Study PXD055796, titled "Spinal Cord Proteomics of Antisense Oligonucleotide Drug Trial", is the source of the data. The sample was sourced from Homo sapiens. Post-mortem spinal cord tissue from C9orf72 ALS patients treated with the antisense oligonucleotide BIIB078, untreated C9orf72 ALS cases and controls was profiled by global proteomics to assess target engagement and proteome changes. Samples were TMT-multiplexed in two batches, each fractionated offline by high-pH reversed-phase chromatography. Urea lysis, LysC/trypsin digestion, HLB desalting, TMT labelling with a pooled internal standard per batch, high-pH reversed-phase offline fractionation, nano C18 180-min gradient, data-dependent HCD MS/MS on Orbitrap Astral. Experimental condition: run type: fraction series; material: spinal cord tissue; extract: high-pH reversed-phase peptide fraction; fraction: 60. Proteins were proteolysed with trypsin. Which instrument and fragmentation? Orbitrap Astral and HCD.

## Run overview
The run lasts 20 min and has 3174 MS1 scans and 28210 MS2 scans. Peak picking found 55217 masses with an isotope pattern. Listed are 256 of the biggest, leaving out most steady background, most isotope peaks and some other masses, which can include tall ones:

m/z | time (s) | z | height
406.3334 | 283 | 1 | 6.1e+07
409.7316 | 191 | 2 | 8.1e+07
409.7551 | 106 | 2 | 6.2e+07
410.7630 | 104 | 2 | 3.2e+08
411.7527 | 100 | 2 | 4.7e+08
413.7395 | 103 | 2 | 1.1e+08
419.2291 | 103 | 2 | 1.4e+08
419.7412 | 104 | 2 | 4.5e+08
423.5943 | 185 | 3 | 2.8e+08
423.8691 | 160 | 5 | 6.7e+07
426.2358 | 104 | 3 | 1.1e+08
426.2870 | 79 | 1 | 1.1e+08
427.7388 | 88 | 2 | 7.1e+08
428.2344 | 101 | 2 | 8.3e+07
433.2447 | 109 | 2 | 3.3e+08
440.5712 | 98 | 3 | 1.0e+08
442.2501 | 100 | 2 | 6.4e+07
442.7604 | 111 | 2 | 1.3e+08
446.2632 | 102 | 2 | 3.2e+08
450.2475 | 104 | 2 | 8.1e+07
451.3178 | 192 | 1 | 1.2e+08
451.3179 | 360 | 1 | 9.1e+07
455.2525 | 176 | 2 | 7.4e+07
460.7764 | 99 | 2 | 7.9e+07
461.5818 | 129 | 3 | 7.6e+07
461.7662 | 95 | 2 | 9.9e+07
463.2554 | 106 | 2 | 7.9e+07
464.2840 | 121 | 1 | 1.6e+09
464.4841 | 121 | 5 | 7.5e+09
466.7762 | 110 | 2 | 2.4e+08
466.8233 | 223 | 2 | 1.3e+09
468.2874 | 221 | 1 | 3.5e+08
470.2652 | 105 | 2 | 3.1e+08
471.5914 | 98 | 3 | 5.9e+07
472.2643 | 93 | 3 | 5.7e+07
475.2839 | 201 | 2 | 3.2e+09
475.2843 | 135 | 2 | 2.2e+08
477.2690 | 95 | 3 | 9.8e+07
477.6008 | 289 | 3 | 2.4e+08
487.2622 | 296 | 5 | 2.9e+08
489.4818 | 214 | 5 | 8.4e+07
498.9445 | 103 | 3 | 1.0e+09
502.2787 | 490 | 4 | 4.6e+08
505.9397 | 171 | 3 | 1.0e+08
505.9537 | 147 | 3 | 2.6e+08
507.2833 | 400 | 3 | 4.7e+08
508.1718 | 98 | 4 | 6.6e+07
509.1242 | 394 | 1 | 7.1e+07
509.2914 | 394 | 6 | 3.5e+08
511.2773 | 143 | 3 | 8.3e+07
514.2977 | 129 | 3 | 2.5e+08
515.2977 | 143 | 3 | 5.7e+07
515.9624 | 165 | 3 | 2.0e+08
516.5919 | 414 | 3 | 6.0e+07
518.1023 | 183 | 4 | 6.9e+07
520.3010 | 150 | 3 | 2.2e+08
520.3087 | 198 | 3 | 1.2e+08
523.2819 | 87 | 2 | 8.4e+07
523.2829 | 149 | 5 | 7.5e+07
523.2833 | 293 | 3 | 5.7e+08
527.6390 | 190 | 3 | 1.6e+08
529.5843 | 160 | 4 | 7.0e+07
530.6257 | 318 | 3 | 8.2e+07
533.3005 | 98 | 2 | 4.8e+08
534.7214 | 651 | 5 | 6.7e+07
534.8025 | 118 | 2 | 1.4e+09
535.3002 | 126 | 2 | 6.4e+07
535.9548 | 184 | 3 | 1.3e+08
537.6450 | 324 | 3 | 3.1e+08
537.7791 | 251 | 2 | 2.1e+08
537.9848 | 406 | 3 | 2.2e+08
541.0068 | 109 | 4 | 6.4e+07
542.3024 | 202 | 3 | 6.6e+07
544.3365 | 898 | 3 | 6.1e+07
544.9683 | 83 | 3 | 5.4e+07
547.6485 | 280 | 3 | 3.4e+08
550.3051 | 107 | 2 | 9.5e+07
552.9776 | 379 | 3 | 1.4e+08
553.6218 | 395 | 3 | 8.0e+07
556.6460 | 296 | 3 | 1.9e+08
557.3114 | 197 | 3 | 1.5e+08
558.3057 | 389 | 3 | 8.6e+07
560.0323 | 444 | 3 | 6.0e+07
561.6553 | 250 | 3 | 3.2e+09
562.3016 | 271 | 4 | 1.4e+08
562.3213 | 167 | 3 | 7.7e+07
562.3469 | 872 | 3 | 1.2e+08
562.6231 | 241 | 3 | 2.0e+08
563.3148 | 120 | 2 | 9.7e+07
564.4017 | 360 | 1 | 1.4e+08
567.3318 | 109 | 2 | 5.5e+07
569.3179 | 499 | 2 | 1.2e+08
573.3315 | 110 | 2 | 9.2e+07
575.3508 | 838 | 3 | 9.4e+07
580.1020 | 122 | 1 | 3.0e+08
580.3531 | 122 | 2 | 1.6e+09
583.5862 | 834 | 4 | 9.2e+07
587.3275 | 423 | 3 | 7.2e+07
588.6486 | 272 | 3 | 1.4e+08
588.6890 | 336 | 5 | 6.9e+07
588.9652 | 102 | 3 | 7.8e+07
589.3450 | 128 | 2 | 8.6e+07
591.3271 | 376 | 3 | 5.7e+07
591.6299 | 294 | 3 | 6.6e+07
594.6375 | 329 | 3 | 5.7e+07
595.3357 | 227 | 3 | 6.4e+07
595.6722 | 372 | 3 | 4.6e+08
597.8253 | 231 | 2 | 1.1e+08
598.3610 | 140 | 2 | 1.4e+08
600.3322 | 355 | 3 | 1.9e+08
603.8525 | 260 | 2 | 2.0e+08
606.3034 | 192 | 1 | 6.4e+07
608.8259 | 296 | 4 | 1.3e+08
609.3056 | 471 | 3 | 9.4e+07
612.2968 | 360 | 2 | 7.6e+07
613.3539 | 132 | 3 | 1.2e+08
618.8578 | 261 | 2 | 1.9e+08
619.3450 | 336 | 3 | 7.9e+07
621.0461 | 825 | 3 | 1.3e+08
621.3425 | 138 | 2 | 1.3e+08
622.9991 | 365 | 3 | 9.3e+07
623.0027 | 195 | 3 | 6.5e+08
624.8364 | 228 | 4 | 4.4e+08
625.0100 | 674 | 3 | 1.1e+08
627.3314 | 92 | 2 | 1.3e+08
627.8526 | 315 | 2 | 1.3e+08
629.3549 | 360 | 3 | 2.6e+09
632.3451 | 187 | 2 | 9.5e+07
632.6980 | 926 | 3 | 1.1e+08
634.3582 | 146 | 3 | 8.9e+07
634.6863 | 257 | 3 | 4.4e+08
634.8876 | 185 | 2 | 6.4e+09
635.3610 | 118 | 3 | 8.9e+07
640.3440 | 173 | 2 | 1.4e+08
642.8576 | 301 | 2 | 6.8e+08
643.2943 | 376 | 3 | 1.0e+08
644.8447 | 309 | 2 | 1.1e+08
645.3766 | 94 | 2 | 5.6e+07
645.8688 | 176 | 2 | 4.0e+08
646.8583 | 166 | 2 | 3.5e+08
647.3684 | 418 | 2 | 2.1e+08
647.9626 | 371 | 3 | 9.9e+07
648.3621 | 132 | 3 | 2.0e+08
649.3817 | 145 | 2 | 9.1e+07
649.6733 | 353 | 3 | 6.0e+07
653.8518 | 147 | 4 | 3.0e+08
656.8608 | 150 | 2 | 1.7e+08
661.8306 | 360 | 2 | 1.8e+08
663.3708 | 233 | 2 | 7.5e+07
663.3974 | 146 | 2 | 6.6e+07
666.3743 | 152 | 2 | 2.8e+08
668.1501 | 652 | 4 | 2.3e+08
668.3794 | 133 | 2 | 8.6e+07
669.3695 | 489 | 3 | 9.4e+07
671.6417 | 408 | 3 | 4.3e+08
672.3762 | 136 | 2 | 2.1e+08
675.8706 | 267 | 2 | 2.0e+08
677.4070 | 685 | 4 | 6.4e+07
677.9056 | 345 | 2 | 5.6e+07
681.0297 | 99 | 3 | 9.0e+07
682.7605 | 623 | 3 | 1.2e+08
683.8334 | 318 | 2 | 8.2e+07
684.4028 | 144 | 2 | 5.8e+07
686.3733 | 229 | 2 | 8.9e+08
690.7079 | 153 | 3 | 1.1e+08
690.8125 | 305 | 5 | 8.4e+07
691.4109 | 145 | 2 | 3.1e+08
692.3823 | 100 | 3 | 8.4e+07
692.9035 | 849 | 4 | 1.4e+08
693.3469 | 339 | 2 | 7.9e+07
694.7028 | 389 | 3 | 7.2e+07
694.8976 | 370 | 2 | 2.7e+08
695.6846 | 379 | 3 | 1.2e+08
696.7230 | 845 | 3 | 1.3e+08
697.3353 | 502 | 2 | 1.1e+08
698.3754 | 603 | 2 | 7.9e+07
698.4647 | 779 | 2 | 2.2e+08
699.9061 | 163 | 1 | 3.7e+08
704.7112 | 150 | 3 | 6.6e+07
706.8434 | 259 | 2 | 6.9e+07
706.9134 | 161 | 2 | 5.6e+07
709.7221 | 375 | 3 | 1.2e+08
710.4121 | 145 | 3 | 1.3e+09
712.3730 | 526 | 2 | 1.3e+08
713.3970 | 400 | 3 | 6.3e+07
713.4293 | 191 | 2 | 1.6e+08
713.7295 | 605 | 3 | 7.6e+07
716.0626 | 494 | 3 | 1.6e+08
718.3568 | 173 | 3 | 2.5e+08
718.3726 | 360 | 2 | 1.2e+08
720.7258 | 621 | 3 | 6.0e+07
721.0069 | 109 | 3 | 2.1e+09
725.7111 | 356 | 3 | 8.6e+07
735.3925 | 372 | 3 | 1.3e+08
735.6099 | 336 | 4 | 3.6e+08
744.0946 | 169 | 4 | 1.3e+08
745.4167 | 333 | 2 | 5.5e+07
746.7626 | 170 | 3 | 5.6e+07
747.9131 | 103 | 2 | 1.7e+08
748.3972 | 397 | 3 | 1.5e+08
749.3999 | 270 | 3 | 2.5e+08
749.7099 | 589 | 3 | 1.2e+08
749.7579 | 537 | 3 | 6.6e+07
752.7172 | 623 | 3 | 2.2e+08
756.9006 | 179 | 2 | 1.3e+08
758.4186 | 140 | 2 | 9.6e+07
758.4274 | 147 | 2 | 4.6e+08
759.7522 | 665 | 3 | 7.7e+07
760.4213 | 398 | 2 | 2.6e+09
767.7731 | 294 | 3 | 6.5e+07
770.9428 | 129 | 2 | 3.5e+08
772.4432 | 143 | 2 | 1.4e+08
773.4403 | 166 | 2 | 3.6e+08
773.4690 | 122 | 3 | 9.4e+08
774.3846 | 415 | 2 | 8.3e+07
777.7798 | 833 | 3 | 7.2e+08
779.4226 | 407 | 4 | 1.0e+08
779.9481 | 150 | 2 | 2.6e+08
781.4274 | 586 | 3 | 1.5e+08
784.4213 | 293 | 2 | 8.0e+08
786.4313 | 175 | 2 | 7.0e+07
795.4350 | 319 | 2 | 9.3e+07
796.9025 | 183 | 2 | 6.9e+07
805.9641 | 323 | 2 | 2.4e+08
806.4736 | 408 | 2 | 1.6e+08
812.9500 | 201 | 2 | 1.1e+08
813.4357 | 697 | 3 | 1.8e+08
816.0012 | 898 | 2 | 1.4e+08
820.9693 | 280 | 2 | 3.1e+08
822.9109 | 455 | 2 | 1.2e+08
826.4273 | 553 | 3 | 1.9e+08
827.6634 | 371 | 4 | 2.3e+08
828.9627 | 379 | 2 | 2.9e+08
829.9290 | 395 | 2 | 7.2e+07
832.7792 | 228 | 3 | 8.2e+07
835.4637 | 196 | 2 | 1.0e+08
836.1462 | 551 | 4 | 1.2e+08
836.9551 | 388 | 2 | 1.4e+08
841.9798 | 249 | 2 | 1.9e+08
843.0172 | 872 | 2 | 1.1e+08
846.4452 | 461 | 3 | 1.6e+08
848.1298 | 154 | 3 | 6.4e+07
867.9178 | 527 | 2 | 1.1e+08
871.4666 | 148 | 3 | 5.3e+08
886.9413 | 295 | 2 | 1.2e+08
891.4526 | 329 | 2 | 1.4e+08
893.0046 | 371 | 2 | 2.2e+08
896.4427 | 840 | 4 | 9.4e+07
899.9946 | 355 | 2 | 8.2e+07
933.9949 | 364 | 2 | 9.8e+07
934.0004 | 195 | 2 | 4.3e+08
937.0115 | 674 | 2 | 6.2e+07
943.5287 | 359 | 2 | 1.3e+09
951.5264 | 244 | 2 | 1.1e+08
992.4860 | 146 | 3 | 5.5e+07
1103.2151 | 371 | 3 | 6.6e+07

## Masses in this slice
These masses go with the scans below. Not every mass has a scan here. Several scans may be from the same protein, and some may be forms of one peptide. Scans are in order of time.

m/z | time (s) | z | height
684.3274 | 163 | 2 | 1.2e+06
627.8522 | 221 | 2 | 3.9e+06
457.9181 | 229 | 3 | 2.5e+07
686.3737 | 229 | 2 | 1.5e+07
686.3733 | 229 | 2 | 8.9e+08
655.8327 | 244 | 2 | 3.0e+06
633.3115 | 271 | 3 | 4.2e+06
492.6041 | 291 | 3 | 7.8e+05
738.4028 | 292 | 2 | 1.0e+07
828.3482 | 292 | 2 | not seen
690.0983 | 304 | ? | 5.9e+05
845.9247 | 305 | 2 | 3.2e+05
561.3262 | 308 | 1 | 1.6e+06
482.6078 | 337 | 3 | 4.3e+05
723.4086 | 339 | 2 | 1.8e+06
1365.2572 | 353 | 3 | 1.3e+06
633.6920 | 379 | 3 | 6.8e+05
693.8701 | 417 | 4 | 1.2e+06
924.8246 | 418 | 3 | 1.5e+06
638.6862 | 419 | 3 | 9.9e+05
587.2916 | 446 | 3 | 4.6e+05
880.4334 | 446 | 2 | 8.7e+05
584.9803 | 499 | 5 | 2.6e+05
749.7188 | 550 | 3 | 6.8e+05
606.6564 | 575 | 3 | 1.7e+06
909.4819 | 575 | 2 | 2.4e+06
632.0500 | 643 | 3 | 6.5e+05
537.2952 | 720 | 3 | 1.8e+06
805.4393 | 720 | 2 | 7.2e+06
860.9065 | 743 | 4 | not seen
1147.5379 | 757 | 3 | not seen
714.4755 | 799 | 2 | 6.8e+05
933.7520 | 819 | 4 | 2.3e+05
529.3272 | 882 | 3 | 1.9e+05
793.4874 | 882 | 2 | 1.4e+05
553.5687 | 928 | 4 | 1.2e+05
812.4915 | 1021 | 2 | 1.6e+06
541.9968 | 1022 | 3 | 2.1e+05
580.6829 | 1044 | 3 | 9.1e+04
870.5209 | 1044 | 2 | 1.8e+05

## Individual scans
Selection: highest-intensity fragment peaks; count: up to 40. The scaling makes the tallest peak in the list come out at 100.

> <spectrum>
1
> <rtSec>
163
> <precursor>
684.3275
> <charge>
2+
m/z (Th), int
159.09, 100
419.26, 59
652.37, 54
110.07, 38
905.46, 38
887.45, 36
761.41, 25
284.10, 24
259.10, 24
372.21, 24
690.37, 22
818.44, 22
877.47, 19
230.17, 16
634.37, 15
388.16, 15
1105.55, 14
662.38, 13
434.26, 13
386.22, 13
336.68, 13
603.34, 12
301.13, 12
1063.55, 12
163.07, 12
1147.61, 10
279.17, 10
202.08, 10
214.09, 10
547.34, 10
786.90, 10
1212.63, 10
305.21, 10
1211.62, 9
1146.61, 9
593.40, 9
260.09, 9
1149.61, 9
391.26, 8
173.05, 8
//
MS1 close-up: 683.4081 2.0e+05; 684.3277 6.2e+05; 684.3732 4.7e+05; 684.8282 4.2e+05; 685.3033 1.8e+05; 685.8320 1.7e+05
Potential peptides: {"(+304.21)-NPSSAGSWNSG": "99%"}
Fragment assignments:
163.07 → y2
419.26 → b1
603.34 → b3
690.37 → b4
761.41 → b5
818.44 → b6
905.46 → b7
259.10 → y3-H2O
260.09 → y3-NH3
887.45 → b7-H2O
391.26 → a1
662.38 → a4
877.47 → a7
202.08 → internal-NS
301.13 → internal-WN
388.16 → internal-SWN
159.09 → immonium W
305.21 → cleaved tag

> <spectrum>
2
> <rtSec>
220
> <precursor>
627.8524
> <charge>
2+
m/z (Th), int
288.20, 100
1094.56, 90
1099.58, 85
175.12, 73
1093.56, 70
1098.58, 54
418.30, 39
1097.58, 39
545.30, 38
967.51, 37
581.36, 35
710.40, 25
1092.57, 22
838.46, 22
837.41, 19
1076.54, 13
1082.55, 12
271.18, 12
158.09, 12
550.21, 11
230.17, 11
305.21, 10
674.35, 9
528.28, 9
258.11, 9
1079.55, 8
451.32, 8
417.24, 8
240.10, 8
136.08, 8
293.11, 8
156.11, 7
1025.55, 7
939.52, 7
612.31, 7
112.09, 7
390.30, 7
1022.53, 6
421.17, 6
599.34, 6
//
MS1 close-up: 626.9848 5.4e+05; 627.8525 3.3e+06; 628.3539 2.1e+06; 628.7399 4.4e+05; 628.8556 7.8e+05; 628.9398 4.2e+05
Potential peptides: {"(+304.21)-IYQEEIR": "55%", "(+304.21)-LYQEEIR": "30%", "(+304.21)-LYEQEIR": "10%"}
Fragment assignments for the leading candidate:
175.12 → y1
288.20 → y2
417.24 → y3
674.35 → y5
837.41 → y6
418.30 → b1
581.36 → b2
838.46 → b4
967.51 → b5
158.09 → y1-NH3
271.18 → y2-NH3
528.28 → y4-H2O
390.30 → a1
240.10 → internal-QE-H2O
258.11 → internal-QE
421.17 → internal-YQE
550.21 → internal-YQEE
112.09 → immonium R-NH3
136.08 → immonium Y
305.21 → cleaved tag

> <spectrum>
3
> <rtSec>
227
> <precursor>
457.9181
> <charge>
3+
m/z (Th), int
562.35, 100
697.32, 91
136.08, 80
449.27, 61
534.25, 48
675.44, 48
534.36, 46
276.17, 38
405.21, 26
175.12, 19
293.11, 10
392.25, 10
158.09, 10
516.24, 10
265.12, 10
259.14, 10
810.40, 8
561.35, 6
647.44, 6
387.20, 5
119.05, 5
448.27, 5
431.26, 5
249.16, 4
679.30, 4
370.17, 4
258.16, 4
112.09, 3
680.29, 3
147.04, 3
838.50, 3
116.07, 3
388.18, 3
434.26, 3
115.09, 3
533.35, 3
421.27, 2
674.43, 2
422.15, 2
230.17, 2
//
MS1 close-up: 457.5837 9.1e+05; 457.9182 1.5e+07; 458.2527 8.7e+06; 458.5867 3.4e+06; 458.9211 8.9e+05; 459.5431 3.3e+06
Potential peptides: {"(+304.21)-SGLIYEETR": "99%"}
Fragment assignments:
175.12 → y1
276.17 → y2
405.21 → y3
534.25 → y4
697.32 → y5
810.40 → y6
392.25 → b1
449.27 → b2
562.35 → b3
675.44 → b4
838.50 → b5
158.09 → y1-NH3
258.16 → y2-H2O
259.14 → y2-NH3
387.20 → y3-H2O
388.18 → y3-NH3
516.24 → y4-H2O
679.30 → y5-H2O
680.29 → y5-NH3
431.26 → b2-H2O
421.27 → a2
534.36 → a3
647.44 → a4
265.12 → internal-YE-CO
293.11 → internal-YE
422.15 → internal-YEE
112.09 → immonium R-NH3
136.08 → immonium Y

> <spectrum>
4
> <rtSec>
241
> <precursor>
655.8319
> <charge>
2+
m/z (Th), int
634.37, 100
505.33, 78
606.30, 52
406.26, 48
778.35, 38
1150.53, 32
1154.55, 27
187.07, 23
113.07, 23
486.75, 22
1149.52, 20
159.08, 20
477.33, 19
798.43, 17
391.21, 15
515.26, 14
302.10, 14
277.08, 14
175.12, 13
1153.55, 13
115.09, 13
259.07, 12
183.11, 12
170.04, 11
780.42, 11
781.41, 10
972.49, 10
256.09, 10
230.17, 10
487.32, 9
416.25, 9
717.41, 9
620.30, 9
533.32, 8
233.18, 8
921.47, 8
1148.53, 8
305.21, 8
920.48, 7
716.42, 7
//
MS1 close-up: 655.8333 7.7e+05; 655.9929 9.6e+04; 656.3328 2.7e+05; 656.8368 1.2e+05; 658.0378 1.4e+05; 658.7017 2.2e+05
Potential peptides: no confident match

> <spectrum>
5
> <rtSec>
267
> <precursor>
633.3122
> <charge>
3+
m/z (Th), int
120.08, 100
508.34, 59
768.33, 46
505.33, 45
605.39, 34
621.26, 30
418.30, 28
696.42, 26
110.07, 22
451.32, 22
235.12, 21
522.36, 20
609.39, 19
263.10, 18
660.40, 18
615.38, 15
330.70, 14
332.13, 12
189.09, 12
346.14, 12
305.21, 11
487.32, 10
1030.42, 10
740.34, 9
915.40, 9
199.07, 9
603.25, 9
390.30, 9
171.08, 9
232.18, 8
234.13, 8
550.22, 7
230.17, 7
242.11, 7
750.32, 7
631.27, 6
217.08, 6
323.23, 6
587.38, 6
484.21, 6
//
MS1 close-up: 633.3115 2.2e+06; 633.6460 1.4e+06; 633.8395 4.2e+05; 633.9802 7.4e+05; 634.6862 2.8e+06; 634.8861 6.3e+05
Potential peptides: {"HPDEAAFFDTASTGK(+304.21)": "99%"}
Fragment assignments:
451.32 → y1
508.34 → y2
609.39 → y3
696.42 → y4
235.12 → b2
550.22 → b5
621.26 → b6
768.33 → b7
915.40 → b8
1030.42 → b9
332.13 → b3-H2O
603.25 → b6-H2O
750.32 → b7-H2O
740.34 → a7
171.08 → internal-ST-H2O
189.09 → internal-ST
199.07 → internal-DT-H2O
217.08 → internal-DT
263.10 → internal-FD
631.27 → internal-PDEAAF
110.07 → immonium H
120.08 → immonium F
305.21 → cleaved tag

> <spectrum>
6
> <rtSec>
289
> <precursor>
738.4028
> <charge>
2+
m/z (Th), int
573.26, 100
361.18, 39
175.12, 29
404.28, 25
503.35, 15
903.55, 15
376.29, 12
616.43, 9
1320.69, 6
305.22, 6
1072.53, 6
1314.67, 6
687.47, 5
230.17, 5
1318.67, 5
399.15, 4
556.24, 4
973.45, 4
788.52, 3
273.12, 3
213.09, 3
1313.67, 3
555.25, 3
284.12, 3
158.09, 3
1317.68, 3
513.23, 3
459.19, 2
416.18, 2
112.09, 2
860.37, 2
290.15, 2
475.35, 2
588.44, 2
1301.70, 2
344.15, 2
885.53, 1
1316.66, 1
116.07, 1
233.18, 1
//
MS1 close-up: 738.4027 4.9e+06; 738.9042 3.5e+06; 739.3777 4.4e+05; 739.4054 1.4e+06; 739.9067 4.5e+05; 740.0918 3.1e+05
Potential peptides: {"(+304.21)-VVLATDPDADR": "99%"}
Fragment assignments:
175.12 → y1
290.15 → y2
361.18 → y3
573.26 → y5
860.37 → y8
973.45 → y9
1072.53 → y10
404.28 → b1
503.35 → b2
616.43 → b3
687.47 → b4
788.52 → b5
903.55 → b6
1301.70 → b10
158.09 → y1-NH3
273.12 → y2-NH3
344.15 → y3-NH3
459.19 → y4-NH3
555.25 → y5-H2O
556.24 → y5-NH3
885.53 → b6-H2O
376.29 → a1
475.35 → a2
588.44 → a3
213.09 → internal-DP
284.12 → internal-PDA
399.15 → internal-DPDA
112.09 → immonium R-NH3
305.22 → cleaved tag

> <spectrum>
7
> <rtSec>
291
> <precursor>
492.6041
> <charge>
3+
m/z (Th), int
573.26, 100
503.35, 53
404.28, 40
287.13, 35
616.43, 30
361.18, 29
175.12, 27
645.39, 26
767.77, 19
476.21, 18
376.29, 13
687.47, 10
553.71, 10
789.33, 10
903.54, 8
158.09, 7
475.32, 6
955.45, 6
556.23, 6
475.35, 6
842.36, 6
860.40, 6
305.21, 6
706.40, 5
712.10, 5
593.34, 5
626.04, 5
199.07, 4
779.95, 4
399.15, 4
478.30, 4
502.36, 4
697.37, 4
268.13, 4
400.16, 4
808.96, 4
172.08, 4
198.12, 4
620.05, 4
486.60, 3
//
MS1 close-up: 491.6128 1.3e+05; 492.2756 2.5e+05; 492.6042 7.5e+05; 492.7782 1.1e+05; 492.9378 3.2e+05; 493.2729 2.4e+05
The same neutral mass as scan 6, at another charge and at about the same time. Shared peaks include scan 6's b1, b2, b3, b4, b6, y1, y3 and y5.
Potential peptides: {"(+304.21)-VVLATDPDADR": "99%"}
Fragment assignments:
175.12 → y1
361.18 → y3
476.21 → y4
573.26 → y5
287.13 → y5++
789.33 → y7
404.28 → b1
503.35 → b2
616.43 → b3
687.47 → b4
903.54 → b6
158.09 → y1-NH3
556.23 → y5-NH3
842.36 → y8-H2O
955.45 → y9-H2O
376.29 → a1
475.35 → a2
486.60 → prec-H2O+++
399.15 → internal-DPDA
305.21 → cleaved tag

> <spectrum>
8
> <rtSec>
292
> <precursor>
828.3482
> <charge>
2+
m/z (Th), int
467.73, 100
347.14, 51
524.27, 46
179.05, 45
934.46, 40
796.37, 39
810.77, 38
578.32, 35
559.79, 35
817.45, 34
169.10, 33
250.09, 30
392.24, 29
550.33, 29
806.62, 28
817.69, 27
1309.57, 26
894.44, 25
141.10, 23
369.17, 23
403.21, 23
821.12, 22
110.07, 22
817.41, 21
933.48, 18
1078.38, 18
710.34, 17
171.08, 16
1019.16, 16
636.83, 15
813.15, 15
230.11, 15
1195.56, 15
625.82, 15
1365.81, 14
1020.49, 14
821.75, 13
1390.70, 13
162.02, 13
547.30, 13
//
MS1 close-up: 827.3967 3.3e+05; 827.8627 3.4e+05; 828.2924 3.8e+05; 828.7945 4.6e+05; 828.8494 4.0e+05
Potential peptides: {"(+304.21)-SWPGC(+57.02)QEC(+57.02)PAC(+57.02)": "99%"}
Fragment assignments:
179.05 → y1
250.09 → y2
347.14 → y3
1078.38 → y9
392.24 → b1
578.32 → b2
1020.49 → b6
1309.57 → b8
550.33 → a2

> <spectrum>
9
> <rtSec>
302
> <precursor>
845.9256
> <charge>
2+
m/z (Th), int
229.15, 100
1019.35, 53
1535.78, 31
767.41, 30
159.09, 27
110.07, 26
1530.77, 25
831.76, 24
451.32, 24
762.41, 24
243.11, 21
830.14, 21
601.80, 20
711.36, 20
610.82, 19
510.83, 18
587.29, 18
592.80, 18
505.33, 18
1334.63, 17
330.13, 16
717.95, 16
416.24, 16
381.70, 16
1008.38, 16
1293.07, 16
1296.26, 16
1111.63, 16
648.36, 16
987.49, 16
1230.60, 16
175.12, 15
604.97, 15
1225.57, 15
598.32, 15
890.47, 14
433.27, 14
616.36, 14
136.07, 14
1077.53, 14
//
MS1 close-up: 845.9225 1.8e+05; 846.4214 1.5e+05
Potential peptides: {"(+304.21)-QTNNQNWGSQPI": "99%"}
Fragment assignments:
229.15 → y2
433.27 → b1
648.36 → b3
762.41 → b4
890.47 → b5
1334.63 → b9
987.49 → b6-NH3
1230.60 → b8-NH3
159.09 → immonium W

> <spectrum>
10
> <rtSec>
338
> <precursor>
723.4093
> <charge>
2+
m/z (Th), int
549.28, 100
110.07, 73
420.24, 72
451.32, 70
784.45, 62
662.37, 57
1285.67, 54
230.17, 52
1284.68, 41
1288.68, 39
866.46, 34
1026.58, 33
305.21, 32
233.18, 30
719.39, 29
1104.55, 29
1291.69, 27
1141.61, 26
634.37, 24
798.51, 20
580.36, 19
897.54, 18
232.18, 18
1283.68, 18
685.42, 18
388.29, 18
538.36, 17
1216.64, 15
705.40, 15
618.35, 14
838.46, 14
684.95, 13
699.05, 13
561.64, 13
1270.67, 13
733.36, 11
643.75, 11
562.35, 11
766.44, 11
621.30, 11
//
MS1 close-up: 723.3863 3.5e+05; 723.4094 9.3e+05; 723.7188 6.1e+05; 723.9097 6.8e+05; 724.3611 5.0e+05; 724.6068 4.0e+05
Potential peptides: {"(+304.21)-DEIGFEK(+304.21)": "99%"}
Fragment assignments:
451.32 → y1
580.36 → y2
784.45 → y4
897.54 → y5
1026.58 → y6
420.24 → b1
549.28 → b2
662.37 → b3
719.39 → b4
866.46 → b5
562.35 → y2-H2O
766.44 → y4-H2O
634.37 → a3
838.46 → a5
305.21 → cleaved tag

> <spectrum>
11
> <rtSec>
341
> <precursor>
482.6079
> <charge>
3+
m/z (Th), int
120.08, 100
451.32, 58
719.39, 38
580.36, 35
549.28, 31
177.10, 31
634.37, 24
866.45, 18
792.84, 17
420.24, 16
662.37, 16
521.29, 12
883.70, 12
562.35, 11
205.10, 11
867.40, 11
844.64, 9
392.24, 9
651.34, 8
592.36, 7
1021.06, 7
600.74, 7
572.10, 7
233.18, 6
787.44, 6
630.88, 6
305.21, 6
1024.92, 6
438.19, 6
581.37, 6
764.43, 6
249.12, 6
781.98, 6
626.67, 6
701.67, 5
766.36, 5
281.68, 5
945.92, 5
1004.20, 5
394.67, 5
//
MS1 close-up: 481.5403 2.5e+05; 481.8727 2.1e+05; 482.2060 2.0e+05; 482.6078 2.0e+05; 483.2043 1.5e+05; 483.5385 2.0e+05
The same neutral mass as scan 10, at another charge and at about the same time. The peaks in common include scan 10's b1, b2, b3, b4, b5, y1 and y2.
Potential peptides: {"(+304.21)-DEIGFEK(+304.21)": "98%"}
Fragment assignments:
451.32 → y1
580.36 → y2
420.24 → b1
549.28 → b2
662.37 → b3
719.39 → b4
866.45 → b5
562.35 → y2-H2O
281.68 → y2-H2O++
392.24 → a1
521.29 → a2
634.37 → a3
177.10 → internal-GF-CO
205.10 → internal-GF
120.08 → immonium F
305.21 → cleaved tag

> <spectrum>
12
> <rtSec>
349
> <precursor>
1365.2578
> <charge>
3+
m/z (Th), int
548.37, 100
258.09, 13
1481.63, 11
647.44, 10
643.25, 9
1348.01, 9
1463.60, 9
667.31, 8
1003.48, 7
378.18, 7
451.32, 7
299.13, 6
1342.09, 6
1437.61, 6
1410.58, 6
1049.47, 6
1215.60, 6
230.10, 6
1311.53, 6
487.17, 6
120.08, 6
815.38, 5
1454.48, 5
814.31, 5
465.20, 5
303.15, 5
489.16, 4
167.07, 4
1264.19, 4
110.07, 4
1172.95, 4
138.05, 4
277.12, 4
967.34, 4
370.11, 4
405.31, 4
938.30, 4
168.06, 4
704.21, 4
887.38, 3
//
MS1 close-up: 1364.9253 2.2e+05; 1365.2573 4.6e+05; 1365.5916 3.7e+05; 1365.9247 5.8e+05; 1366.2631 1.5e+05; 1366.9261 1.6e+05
Potential peptides: {"(+304.21)-C(+57.02)SDGYYGDSTAGTSSDC(+57.02)QPC(+57.02)PC(+57.02)PGGSSC(+57.02)AVVPK(+304.21) as its M+1 isotope": "60%"}
Fragment assignments:
451.32 → y1
548.37 → y2
647.44 → y3
1342.09 → y23++
667.31 → b3
887.38 → b5
1410.58 → b10
1481.63 → b11
1463.60 → b11-H2O
230.10 → internal-PC(+57.02)-CO
258.09 → internal-PC(+57.02)
299.13 → internal-PGGS

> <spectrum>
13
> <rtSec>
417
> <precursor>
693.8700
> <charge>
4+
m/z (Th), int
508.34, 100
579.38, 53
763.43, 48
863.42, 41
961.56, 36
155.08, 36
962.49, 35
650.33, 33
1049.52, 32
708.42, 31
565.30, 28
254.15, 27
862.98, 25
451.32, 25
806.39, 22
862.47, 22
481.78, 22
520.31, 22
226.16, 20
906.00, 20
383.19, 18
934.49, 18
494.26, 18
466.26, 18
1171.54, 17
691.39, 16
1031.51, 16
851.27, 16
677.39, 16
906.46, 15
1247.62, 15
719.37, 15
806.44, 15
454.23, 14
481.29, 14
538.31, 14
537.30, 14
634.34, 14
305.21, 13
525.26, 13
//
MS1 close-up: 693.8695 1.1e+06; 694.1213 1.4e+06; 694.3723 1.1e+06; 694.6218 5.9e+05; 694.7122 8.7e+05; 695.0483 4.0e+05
Potential peptides: {"(+304.21)-SQGGGDGVSPTPPEGLAPGVEAGK(+304.21)": "99%"}
Fragment assignments:
451.32 → y1
508.34 → y2
579.38 → y3
708.42 → y4
961.56 → y7
481.29 → y7++
763.43 → y13++
906.00 → y16++
520.31 → b2
634.34 → b4
806.39 → b6
863.42 → b7
962.49 → b8
1049.52 → b9
1247.62 → b11
691.39 → y4-NH3
1031.51 → b9-H2O
934.49 → a8
155.08 → internal-PG
254.15 → internal-PGV
383.19 → internal-SPTP
454.23 → internal-PGVEA
494.26 → internal-PPEGL
565.30 → internal-PPEGLA
305.21 → cleaved tag

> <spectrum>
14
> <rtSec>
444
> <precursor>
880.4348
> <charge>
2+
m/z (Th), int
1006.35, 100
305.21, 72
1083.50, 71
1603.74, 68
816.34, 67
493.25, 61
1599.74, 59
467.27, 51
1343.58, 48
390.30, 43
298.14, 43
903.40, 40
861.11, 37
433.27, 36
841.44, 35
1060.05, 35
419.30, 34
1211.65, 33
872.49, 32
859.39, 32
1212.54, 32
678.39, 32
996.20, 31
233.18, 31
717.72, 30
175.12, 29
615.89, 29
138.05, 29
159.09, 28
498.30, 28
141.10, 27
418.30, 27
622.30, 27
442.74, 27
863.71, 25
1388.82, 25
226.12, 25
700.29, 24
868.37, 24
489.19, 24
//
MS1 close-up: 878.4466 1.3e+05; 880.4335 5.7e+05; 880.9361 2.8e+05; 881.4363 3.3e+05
Potential peptides: {"(+304.21)-LMEYPAEENGFR": "99%"}
Fragment assignments:
175.12 → y1
493.25 → y4
622.30 → y5
418.30 → b1
678.39 → b3
841.44 → b4
390.30 → a1
305.21 → cleaved tag

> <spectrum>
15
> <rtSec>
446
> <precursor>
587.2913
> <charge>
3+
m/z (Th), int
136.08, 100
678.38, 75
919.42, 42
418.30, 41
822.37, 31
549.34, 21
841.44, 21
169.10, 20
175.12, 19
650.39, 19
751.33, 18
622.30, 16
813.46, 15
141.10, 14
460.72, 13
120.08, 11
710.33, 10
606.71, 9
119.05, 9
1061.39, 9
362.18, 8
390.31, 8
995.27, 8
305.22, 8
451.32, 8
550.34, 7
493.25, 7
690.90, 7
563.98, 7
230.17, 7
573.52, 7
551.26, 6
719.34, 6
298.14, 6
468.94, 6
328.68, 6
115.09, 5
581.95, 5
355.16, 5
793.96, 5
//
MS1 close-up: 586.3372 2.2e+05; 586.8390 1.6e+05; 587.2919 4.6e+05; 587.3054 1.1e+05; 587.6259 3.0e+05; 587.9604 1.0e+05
Same neutral mass as scan 14, in a different charge state and at about the same time. Shared peaks include scan 14's b1, b3, b4, y1, y4 and y5.
Potential peptides: {"(+304.21)-LMEYPAEENGFR": "99%"}
Fragment assignments:
175.12 → y1
493.25 → y4
622.30 → y5
751.33 → y6
822.37 → y7
919.42 → y8
418.30 → b1
549.34 → b2
678.38 → b3
841.44 → b4
362.18 → y3-NH3
390.31 → a1
650.39 → a3
141.10 → internal-PA-CO
169.10 → internal-PA
298.14 → internal-PAE
120.08 → immonium F
136.08 → immonium Y
305.22 → cleaved tag

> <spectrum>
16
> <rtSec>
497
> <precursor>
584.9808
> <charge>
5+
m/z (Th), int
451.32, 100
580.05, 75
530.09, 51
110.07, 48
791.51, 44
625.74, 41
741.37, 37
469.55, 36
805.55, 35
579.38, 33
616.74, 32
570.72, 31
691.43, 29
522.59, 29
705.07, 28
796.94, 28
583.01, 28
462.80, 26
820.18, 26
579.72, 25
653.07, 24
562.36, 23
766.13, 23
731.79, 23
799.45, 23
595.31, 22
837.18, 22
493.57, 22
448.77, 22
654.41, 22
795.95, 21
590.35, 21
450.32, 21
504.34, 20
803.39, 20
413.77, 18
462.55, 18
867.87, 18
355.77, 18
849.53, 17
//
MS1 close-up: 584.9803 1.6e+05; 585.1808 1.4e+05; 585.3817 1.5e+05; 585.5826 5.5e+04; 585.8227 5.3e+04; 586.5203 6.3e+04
Potential peptides: {"(+304.21)-K(+304.21)VIEK(+304.21)VQHIQLLQK(+304.21)": "55%"}
Fragment assignments:
451.32 → y1
579.38 → y2
805.55 → y4
504.34 → b5+++
580.05 → b7+++
625.74 → b8+++
562.36 → y2-NH3
110.07 → immonium H

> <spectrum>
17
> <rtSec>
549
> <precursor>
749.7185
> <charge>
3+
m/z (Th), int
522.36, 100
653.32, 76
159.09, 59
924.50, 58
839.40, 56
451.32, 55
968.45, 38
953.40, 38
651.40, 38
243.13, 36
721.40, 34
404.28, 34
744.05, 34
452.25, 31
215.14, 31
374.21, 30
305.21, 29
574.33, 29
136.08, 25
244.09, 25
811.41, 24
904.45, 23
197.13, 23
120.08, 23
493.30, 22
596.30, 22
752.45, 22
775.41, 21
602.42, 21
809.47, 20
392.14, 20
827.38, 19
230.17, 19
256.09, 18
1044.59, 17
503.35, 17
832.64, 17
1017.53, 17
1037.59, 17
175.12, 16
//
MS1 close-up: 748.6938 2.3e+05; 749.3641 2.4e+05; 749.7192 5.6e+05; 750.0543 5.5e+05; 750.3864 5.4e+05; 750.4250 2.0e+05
Potential peptides: {"(+304.21)-M(+15.99)SGGWELELN(+0.98)GTEAK(+304.21)": "99%"}
Fragment assignments:
451.32 → y1
522.36 → y2
651.40 → y3
752.45 → y4
809.47 → y5
924.50 → y6
1037.59 → y7
452.25 → b1
596.30 → b3
653.32 → b4
839.40 → b5
968.45 → b6
775.41 → b5-CH4SO
904.45 → b6-CH4SO
1017.53 → b7-CH4SO
811.41 → a5
744.05 → prec-NH3+++
215.14 → internal-EL-CO
243.13 → internal-EL
159.09 → immonium W
305.21 → cleaved tag

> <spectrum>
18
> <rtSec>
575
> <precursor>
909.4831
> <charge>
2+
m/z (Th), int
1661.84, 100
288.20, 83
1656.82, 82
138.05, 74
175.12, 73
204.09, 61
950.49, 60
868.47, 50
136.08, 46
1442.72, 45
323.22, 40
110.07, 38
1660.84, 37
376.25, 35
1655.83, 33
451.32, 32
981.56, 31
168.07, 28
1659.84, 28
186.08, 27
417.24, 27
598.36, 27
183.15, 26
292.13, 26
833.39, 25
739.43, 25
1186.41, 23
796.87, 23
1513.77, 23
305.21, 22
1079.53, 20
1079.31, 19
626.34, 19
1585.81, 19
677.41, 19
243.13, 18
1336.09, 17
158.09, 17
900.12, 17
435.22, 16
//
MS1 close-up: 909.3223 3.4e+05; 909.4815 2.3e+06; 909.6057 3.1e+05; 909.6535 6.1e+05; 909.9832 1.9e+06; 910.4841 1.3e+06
Potential peptides: {"(+304.21)-ASYLEIYQEEIR": "99%"}
Fragment assignments:
175.12 → y1
288.20 → y2
417.24 → y3
950.49 → y7
1079.53 → y8
1442.72 → y11
376.25 → b1
626.34 → b3
739.43 → b4
868.47 → b5
981.56 → b6
158.09 → y1-NH3
598.36 → a3
243.13 → internal-LE
292.13 → internal-YQ
136.08 → immonium Y
305.21 → cleaved tag

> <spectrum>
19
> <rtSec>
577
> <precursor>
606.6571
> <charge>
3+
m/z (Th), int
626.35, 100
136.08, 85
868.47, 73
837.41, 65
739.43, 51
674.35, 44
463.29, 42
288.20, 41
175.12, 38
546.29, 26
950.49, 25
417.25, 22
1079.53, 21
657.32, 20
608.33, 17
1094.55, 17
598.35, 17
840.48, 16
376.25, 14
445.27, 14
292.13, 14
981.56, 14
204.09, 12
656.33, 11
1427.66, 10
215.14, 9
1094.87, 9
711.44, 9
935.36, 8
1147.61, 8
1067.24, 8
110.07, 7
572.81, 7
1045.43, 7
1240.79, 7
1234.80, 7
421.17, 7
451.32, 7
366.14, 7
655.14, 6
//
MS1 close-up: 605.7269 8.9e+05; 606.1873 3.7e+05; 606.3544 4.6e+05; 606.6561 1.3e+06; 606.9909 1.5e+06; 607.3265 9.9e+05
Same neutral mass as scan 18, in a different charge state and at about the same time. The peaks in common include that scan's b4, b5, b6, y1, y2, y3, y7 and y8.
Potential peptides: {"(+304.21)-ASYLEIYQEEIR": "99%"}
Fragment assignments:
175.12 → y1
288.20 → y2
417.25 → y3
546.29 → y4
674.35 → y5
837.41 → y6
950.49 → y7
1079.53 → y8
376.25 → b1
463.29 → b2
626.35 → b3
739.43 → b4
868.47 → b5
981.56 → b6
656.33 → y5-H2O
657.32 → y5-NH3
445.27 → b2-H2O
608.33 → b3-H2O
598.35 → a3
711.44 → a4
840.48 → a5
292.13 → internal-YQ
421.17 → internal-YQE
136.08 → immonium Y

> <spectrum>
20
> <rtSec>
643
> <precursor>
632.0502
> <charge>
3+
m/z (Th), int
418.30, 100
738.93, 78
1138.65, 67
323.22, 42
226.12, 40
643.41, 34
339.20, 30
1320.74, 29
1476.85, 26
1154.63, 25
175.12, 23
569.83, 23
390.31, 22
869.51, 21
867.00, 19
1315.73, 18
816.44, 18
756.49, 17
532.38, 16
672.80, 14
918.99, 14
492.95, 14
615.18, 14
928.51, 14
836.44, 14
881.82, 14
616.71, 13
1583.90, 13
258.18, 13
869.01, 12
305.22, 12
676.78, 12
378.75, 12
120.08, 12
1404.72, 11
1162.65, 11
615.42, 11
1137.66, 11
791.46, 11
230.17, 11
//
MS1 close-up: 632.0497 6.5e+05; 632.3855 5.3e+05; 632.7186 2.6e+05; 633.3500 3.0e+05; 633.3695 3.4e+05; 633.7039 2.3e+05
Potential peptides: {"(+304.21)-LPQITEIGMK(+304.21)R": "90%"}
Fragment assignments:
175.12 → y1
1138.65 → y7
569.83 → y7++
1476.85 → y10
738.93 → y10++
492.95 → y10+++
418.30 → b1
643.41 → b3
756.49 → b4
390.31 → a1
615.42 → a3
226.12 → internal-PQ
339.20 → internal-PQI

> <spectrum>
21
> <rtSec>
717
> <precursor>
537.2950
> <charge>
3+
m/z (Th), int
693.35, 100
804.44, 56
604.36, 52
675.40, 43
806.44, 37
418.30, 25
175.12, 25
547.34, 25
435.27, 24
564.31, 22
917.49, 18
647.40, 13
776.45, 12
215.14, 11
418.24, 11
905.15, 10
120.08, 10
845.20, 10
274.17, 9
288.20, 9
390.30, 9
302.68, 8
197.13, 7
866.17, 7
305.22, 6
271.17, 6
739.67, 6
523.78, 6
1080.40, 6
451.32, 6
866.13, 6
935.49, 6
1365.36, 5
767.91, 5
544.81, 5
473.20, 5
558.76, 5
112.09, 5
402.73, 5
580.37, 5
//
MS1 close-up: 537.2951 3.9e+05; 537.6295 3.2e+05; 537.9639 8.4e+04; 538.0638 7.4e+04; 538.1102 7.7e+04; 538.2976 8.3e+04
Potential peptides: {"(+304.21)-LEGAEIEEFLR": "99%"}
Fragment assignments:
175.12 → y1
288.20 → y2
435.27 → y3
564.31 → y4
693.35 → y5
806.44 → y6
935.49 → y7
418.30 → b1
547.34 → b2
604.36 → b3
675.40 → b4
804.44 → b5
271.17 → y2-NH3
418.24 → y3-NH3
390.30 → a1
647.40 → a4
776.45 → a5
112.09 → immonium R-NH3
120.08 → immonium F
305.22 → cleaved tag

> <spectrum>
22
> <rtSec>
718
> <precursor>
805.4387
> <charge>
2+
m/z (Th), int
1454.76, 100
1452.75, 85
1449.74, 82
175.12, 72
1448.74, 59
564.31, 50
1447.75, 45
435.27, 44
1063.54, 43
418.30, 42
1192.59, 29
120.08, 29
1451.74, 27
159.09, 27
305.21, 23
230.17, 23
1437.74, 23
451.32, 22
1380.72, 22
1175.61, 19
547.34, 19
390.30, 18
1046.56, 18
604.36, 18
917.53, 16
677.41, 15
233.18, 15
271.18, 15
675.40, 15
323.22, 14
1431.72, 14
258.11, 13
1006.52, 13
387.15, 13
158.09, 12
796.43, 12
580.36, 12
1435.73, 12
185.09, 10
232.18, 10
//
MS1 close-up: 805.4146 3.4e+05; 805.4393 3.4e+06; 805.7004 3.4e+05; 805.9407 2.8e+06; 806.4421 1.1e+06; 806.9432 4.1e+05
Same neutral mass as scan 21, in a different charge state and at about the same time. Shared peaks include that scan's b1, b2, b3, b4, y1, y3 and y4.
Potential peptides: {"(+304.21)-LEGAEIEEFLR": "99%"}
Fragment assignments:
175.12 → y1
435.27 → y3
564.31 → y4
1006.52 → y8
1063.54 → y9
1192.59 → y10
418.30 → b1
547.34 → b2
604.36 → b3
675.40 → b4
917.53 → b6
1046.56 → b7
1175.61 → b8
158.09 → y1-NH3
271.18 → y2-NH3
390.30 → a1
796.43 → prec-H2O++
258.11 → internal-EGA
387.15 → internal-EGAE
120.08 → immonium F
305.21 → cleaved tag

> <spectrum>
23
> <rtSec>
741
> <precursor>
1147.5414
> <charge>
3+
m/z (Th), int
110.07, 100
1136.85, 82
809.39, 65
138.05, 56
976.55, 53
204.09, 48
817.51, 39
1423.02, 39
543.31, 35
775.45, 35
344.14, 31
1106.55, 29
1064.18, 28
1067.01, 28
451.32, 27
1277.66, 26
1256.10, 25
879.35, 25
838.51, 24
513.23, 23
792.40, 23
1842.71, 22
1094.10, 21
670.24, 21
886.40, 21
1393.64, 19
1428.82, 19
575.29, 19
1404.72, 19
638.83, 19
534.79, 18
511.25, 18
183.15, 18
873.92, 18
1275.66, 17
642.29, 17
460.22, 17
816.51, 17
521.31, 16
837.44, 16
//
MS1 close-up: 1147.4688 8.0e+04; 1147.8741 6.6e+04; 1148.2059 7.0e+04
Potential peptides: {"(+304.21)-ALVLDC(+57.02)HYPEDEVGQEDEAESDIFSIR": "60%"}
Fragment assignments:
837.44 → y7
816.51 → b5
976.55 → b6
638.83 → b8++
809.39 → b11++
873.92 → b12++
344.14 → internal-DEV
110.07 → immonium H

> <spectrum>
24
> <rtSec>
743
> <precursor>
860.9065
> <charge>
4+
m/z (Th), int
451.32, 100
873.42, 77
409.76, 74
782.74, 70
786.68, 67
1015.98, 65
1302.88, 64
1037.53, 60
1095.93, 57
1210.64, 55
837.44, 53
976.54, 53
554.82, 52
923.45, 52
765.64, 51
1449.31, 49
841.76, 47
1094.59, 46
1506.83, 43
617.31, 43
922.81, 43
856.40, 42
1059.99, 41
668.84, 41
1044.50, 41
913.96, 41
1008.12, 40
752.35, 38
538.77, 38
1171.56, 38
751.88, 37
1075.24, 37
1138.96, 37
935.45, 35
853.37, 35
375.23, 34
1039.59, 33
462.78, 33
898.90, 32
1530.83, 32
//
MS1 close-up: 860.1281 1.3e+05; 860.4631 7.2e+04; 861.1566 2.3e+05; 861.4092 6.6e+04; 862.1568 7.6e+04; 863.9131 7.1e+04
Potential peptides: {"(+304.21)-ALVLDC(+57.02)HYPEDEVGQEDEAESDIFSIR": "90%"}
Fragment assignments:
375.23 → y3
837.44 → y7
1037.53 → y9
976.54 → b6
751.88 → b10++
923.45 → b13++
1015.98 → b15++
856.40 → prec-H2O++++

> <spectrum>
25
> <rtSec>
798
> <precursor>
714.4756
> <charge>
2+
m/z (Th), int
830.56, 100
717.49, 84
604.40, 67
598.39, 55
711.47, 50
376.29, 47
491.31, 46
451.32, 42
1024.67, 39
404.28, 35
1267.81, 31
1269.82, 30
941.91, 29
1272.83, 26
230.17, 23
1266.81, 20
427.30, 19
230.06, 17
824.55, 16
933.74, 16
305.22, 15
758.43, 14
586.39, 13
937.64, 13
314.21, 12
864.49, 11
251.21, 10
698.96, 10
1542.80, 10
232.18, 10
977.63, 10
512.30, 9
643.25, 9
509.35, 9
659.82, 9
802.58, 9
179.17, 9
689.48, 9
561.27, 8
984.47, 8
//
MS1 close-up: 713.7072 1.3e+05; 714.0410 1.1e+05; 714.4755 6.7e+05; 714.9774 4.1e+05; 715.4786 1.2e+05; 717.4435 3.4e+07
Potential peptides: {"(+304.21)-VSILLFK(+304.21)": "50%", "(+304.21)-VSLLIFK(+304.21)": "50%"}
Leucine and isoleucine cannot be told apart here.
Fragment assignments for the leading candidate:
451.32 → y1
598.39 → y2
711.47 → y3
824.55 → y4
937.64 → y5
1024.67 → y6
404.28 → b1
491.31 → b2
604.40 → b3
717.49 → b4
830.56 → b5
977.63 → b6
586.39 → b3-H2O
376.29 → a1
689.48 → a4
314.21 → internal-SIL

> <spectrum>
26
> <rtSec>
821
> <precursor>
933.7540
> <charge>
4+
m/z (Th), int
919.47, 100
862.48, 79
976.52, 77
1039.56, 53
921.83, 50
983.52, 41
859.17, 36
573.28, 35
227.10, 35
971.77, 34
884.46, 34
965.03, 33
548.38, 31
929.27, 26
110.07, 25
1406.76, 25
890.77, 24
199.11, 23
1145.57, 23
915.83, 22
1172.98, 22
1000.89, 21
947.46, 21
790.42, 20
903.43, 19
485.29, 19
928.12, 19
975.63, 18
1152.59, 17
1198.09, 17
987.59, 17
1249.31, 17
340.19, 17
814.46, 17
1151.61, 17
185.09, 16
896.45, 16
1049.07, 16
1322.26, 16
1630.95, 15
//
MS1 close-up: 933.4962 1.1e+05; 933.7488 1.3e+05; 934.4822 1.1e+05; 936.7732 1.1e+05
Potential peptides: {"(+304.21)-VEEQEPELTSTPNFVVEVIK(+304.21)NDDGK(+304.21) as its M+3 isotope": "35%", "(+304.21)-VEEQEPELTSTPN(+0.98)FVVEVIK(+304.21)NDDGK(+304.21) as its M+2 isotope": "15%", "(+304.21)-VEEQEPELTSTPNFVVEVIK(+304.21)N(+0.98)DDGK(+304.21) as its M+2 isotope": "5%"}
Deamidation and a 13C precursor both add about 1 Da.
Fragment assignments for the leading candidate:
790.42 → b4
919.47 → b5
1145.57 → b7

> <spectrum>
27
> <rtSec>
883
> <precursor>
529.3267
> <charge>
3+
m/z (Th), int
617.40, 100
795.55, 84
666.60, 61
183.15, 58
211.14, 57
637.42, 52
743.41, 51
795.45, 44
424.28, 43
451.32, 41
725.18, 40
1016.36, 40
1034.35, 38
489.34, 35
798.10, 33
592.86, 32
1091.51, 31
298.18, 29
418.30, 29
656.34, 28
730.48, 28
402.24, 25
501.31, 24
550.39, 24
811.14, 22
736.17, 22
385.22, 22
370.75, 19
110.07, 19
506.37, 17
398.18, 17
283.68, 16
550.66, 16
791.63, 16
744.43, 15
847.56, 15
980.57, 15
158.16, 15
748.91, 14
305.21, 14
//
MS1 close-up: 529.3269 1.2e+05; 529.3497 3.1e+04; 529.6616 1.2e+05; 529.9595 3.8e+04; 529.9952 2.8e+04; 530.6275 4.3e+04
Potential peptides: {"(+304.21)-LAQLLNQVLNR": "99%"}
Fragment assignments:
402.24 → y3
501.31 → y4
743.41 → y6
418.30 → b1
489.34 → b2
617.40 → b3
730.48 → b4
385.22 → y3-NH3
305.21 → cleaved tag

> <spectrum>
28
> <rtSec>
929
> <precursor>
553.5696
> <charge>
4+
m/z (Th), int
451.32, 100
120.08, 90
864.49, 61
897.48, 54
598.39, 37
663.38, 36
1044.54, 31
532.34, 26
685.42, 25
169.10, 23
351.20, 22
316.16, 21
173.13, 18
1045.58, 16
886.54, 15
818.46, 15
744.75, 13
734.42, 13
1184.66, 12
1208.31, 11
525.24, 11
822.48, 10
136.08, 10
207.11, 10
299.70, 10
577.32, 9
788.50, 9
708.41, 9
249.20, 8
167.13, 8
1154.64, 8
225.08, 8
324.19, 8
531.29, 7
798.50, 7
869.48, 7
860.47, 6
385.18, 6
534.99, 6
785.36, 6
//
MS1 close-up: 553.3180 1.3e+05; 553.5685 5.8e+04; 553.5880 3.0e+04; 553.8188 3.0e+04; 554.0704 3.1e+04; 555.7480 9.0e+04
Potential peptides: {"(+304.21)-GLGMAYFPAISLSFK(+304.21) as its M+1 isotope": "99%"}
Fragment assignments:
451.32 → y1
598.39 → y2
299.70 → y2++
685.42 → y3
798.50 → y4
532.34 → b3
663.38 → b4
734.42 → b5
897.48 → b6
1044.54 → b7
869.48 → a6
169.10 → internal-PA
316.16 → internal-FPA
120.08 → immonium F
136.08 → immonium Y

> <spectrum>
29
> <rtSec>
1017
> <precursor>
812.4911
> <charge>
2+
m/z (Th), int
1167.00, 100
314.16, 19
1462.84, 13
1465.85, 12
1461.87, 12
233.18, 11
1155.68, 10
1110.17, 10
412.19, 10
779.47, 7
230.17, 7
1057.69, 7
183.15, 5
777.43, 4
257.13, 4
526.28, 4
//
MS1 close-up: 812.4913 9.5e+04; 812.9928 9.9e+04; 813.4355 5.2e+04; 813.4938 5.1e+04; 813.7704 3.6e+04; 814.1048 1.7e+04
Potential peptides: {"(+304.21)-FDLVSFIPLLR": "60%"}
Fragment assignments:
1057.69 → y9
779.47 → b4
1155.68 → y10-NH3

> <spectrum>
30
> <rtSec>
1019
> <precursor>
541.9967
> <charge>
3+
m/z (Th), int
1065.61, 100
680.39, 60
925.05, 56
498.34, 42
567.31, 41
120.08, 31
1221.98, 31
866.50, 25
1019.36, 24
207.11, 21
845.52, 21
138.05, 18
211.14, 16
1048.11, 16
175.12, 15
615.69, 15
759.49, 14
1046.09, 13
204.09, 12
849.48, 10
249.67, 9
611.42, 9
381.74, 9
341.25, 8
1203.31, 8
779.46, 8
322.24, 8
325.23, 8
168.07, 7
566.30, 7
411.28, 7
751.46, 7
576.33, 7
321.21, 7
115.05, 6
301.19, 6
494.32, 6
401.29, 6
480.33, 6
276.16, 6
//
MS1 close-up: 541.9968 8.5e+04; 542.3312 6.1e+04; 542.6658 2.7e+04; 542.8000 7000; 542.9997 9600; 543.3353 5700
Potential peptides: {"(+304.21)-FDLVSFIPLLR": "99%"}
Fragment assignments:
175.12 → y1
401.29 → y3
498.34 → y4
249.67 → y4++
611.42 → y5
845.52 → y7
567.31 → b2
680.39 → b3
779.46 → b4
866.50 → b5
751.46 → a4
120.08 → immonium F

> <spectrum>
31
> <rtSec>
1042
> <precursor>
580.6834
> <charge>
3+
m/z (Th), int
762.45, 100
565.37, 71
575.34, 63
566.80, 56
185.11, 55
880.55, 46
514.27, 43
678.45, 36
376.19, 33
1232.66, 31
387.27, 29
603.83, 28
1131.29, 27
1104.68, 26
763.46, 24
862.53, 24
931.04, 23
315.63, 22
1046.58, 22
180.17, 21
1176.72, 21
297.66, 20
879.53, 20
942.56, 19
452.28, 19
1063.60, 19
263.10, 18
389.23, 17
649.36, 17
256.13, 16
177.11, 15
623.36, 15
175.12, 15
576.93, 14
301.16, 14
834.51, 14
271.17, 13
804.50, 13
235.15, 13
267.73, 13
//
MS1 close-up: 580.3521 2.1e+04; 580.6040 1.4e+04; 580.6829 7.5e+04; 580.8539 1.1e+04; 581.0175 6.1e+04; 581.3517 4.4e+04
Potential peptides: {"(+304.21)-FLLSNVLFDVLR": "99%"}
Fragment assignments:
175.12 → y1
387.27 → y3
649.36 → y5
762.45 → y6
452.28 → b1
565.37 → b2
678.45 → b3
879.53 → b5
271.17 → y2-NH3
376.19 → internal-LFD

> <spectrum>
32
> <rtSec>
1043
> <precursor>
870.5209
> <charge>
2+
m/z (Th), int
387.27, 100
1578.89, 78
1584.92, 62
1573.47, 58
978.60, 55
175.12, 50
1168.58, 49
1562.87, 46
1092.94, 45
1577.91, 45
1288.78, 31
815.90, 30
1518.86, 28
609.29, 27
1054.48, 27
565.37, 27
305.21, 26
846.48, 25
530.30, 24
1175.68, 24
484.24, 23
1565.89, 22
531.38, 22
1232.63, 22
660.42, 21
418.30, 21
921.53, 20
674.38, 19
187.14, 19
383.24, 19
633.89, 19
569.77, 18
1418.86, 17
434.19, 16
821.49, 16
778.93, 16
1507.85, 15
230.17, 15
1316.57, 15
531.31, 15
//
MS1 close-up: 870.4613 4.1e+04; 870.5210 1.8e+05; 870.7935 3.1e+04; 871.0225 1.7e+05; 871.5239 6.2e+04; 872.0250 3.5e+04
Same neutral mass as scan 31, in a different charge state and at about the same time. The peaks in common include scan 31's b2, y1 and y3.
Potential peptides: {"(+304.21)-FLLSNVLFDVLR": "90%"}
Fragment assignments:
175.12 → y1
387.27 → y3
1175.68 → y10
1288.78 → y11
565.37 → b2
978.60 → b6
305.21 → cleaved tag

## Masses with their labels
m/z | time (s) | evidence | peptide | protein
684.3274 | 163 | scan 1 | (+304.21)-NPSSAGSWNSG | FGA
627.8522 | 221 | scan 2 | (+304.21)-IYQEEIR (I or L uncertain) | KIF3B (or a close relative)
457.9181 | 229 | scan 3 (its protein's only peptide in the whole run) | (+304.21)-SGLIYEETR | H4C1 (rests on one peptide)
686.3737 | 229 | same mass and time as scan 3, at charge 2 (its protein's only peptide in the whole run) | (+304.21)-SGLIYEETR | H4C1 (rests on one peptide)
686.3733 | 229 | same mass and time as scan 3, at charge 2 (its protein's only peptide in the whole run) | (+304.21)-SGLIYEETR | H4C1 (rests on one peptide)
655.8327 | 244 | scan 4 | unassigned | -
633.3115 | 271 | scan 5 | HPDEAAFFDTASTGK(+304.21) | FGA
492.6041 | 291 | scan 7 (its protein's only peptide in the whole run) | (+304.21)-VVLATDPDADR | PGM2L1 (rests on one peptide)
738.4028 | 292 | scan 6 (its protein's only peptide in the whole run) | (+304.21)-VVLATDPDADR | PGM2L1 (rests on one peptide)
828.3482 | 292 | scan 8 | (+304.21)-SWPGC(+57.02)QEC(+57.02)PAC(+57.02) | LAMC1
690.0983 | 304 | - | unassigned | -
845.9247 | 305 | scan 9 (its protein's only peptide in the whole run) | (+304.21)-QTNNQNWGSQPI | SYNCRIP (rests on one peptide)
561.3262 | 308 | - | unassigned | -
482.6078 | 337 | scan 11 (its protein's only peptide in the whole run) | (+304.21)-DEIGFEK(+304.21) | SH3PXD2A (rests on one peptide)
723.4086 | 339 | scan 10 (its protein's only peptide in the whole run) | (+304.21)-DEIGFEK(+304.21) | SH3PXD2A (rests on one peptide)
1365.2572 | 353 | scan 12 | (+304.21)-C(+57.02)SDGYYGDSTAGTSSDC(+57.02)QPC(+57.02)PC(+57.02)PGGSSC(+57.02)AVVPK(+304.21) as its M+1 isotope (uncertain) | LAMC1, if the peptide is right
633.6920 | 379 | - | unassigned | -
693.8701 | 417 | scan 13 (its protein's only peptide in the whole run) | (+304.21)-SQGGGDGVSPTPPEGLAPGVEAGK(+304.21) | ABR (rests on one peptide)
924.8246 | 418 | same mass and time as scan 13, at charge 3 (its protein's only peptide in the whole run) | (+304.21)-SQGGGDGVSPTPPEGLAPGVEAGK(+304.21) | ABR (rests on one peptide)
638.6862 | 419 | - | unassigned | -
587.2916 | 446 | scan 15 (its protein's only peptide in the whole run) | (+304.21)-LMEYPAEENGFR | ATG5 (rests on one peptide)
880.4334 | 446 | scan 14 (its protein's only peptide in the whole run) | (+304.21)-LMEYPAEENGFR | ATG5 (rests on one peptide)
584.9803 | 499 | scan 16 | (+304.21)-K(+304.21)VIEK(+304.21)VQHIQLLQK(+304.21) (uncertain) | FGA, if the peptide is right
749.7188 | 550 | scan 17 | (+304.21)-M(+15.99)SGGWELELN(+0.98)GTEAK(+304.21) | C1QBP
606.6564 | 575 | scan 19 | (+304.21)-ASYLEIYQEEIR | KIF3B (or a close relative)
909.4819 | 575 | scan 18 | (+304.21)-ASYLEIYQEEIR | KIF3B (or a close relative)
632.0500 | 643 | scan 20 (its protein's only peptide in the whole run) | (+304.21)-LPQITEIGMK(+304.21)R | LRRC31 (rests on one peptide)
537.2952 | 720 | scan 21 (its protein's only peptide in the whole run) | (+304.21)-LEGAEIEEFLR | PLCD3 (rests on one peptide)
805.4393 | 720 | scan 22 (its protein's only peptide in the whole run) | (+304.21)-LEGAEIEEFLR | PLCD3 (rests on one peptide)
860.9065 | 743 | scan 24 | (+304.21)-ALVLDC(+57.02)HYPEDEVGQEDEAESDIFSIR | C1QBP
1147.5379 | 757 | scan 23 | (+304.21)-ALVLDC(+57.02)HYPEDEVGQEDEAESDIFSIR (uncertain) | C1QBP, if the peptide is right
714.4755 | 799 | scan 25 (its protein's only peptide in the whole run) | (+304.21)-VSILLFK(+304.21) (I or L uncertain) | PLD2 (or a close relative) (rests on one peptide)
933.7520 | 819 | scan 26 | (+304.21)-VEEQEPELTSTPNFVVEVIK(+304.21)NDDGK(+304.21) as its M+3 isotope (only a guess) | C1QBP, if the peptide is right
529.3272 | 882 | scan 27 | (+304.21)-LAQLLNQVLNR | RNF123
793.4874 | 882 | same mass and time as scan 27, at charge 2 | (+304.21)-LAQLLNQVLNR | RNF123
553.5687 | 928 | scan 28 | (+304.21)-GLGMAYFPAISLSFK(+304.21) as its M+1 isotope | RNF123
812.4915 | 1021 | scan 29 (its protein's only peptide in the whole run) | (+304.21)-FDLVSFIPLLR (uncertain) | VAC14, if the peptide is right (rests on one peptide)
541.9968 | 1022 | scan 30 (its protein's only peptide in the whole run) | (+304.21)-FDLVSFIPLLR | VAC14 (rests on one peptide)
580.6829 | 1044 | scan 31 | (+304.21)-FLLSNVLFDVLR | RNF123
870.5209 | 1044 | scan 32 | (+304.21)-FLLSNVLFDVLR | RNF123

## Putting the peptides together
- Scans 1 and 5: 2 peptides of Fibrinogen alpha chain (FGA, P02671). These scans cover residues 288-298 and 513-527 of its 866 residues. Scan 16 may belong here too.
- Scans 2, 18 and 19: 2 peptides of Kinesin-like protein KIF3B (KIF3B, O15066). These scans cover residues 142-153 of its 747 residues. Each could also come from a close relative.
- Scans 17 and 24: 2 peptides of Complement component 1 Q subcomponent-binding protein, mitochondrial (C1QBP, Q07021). These scans cover residues 105-119 and 181-207 of its 282 residues. Scans 23 and 26 may belong here too.
- Scans 27, 28, 31 and 32: 3 peptides of E3 ubiquitin-protein ligase RNF123 (RNF123, Q5XPI4). These scans cover residues 228-242, 420-431 and 1111-1121 of its 1314 residues.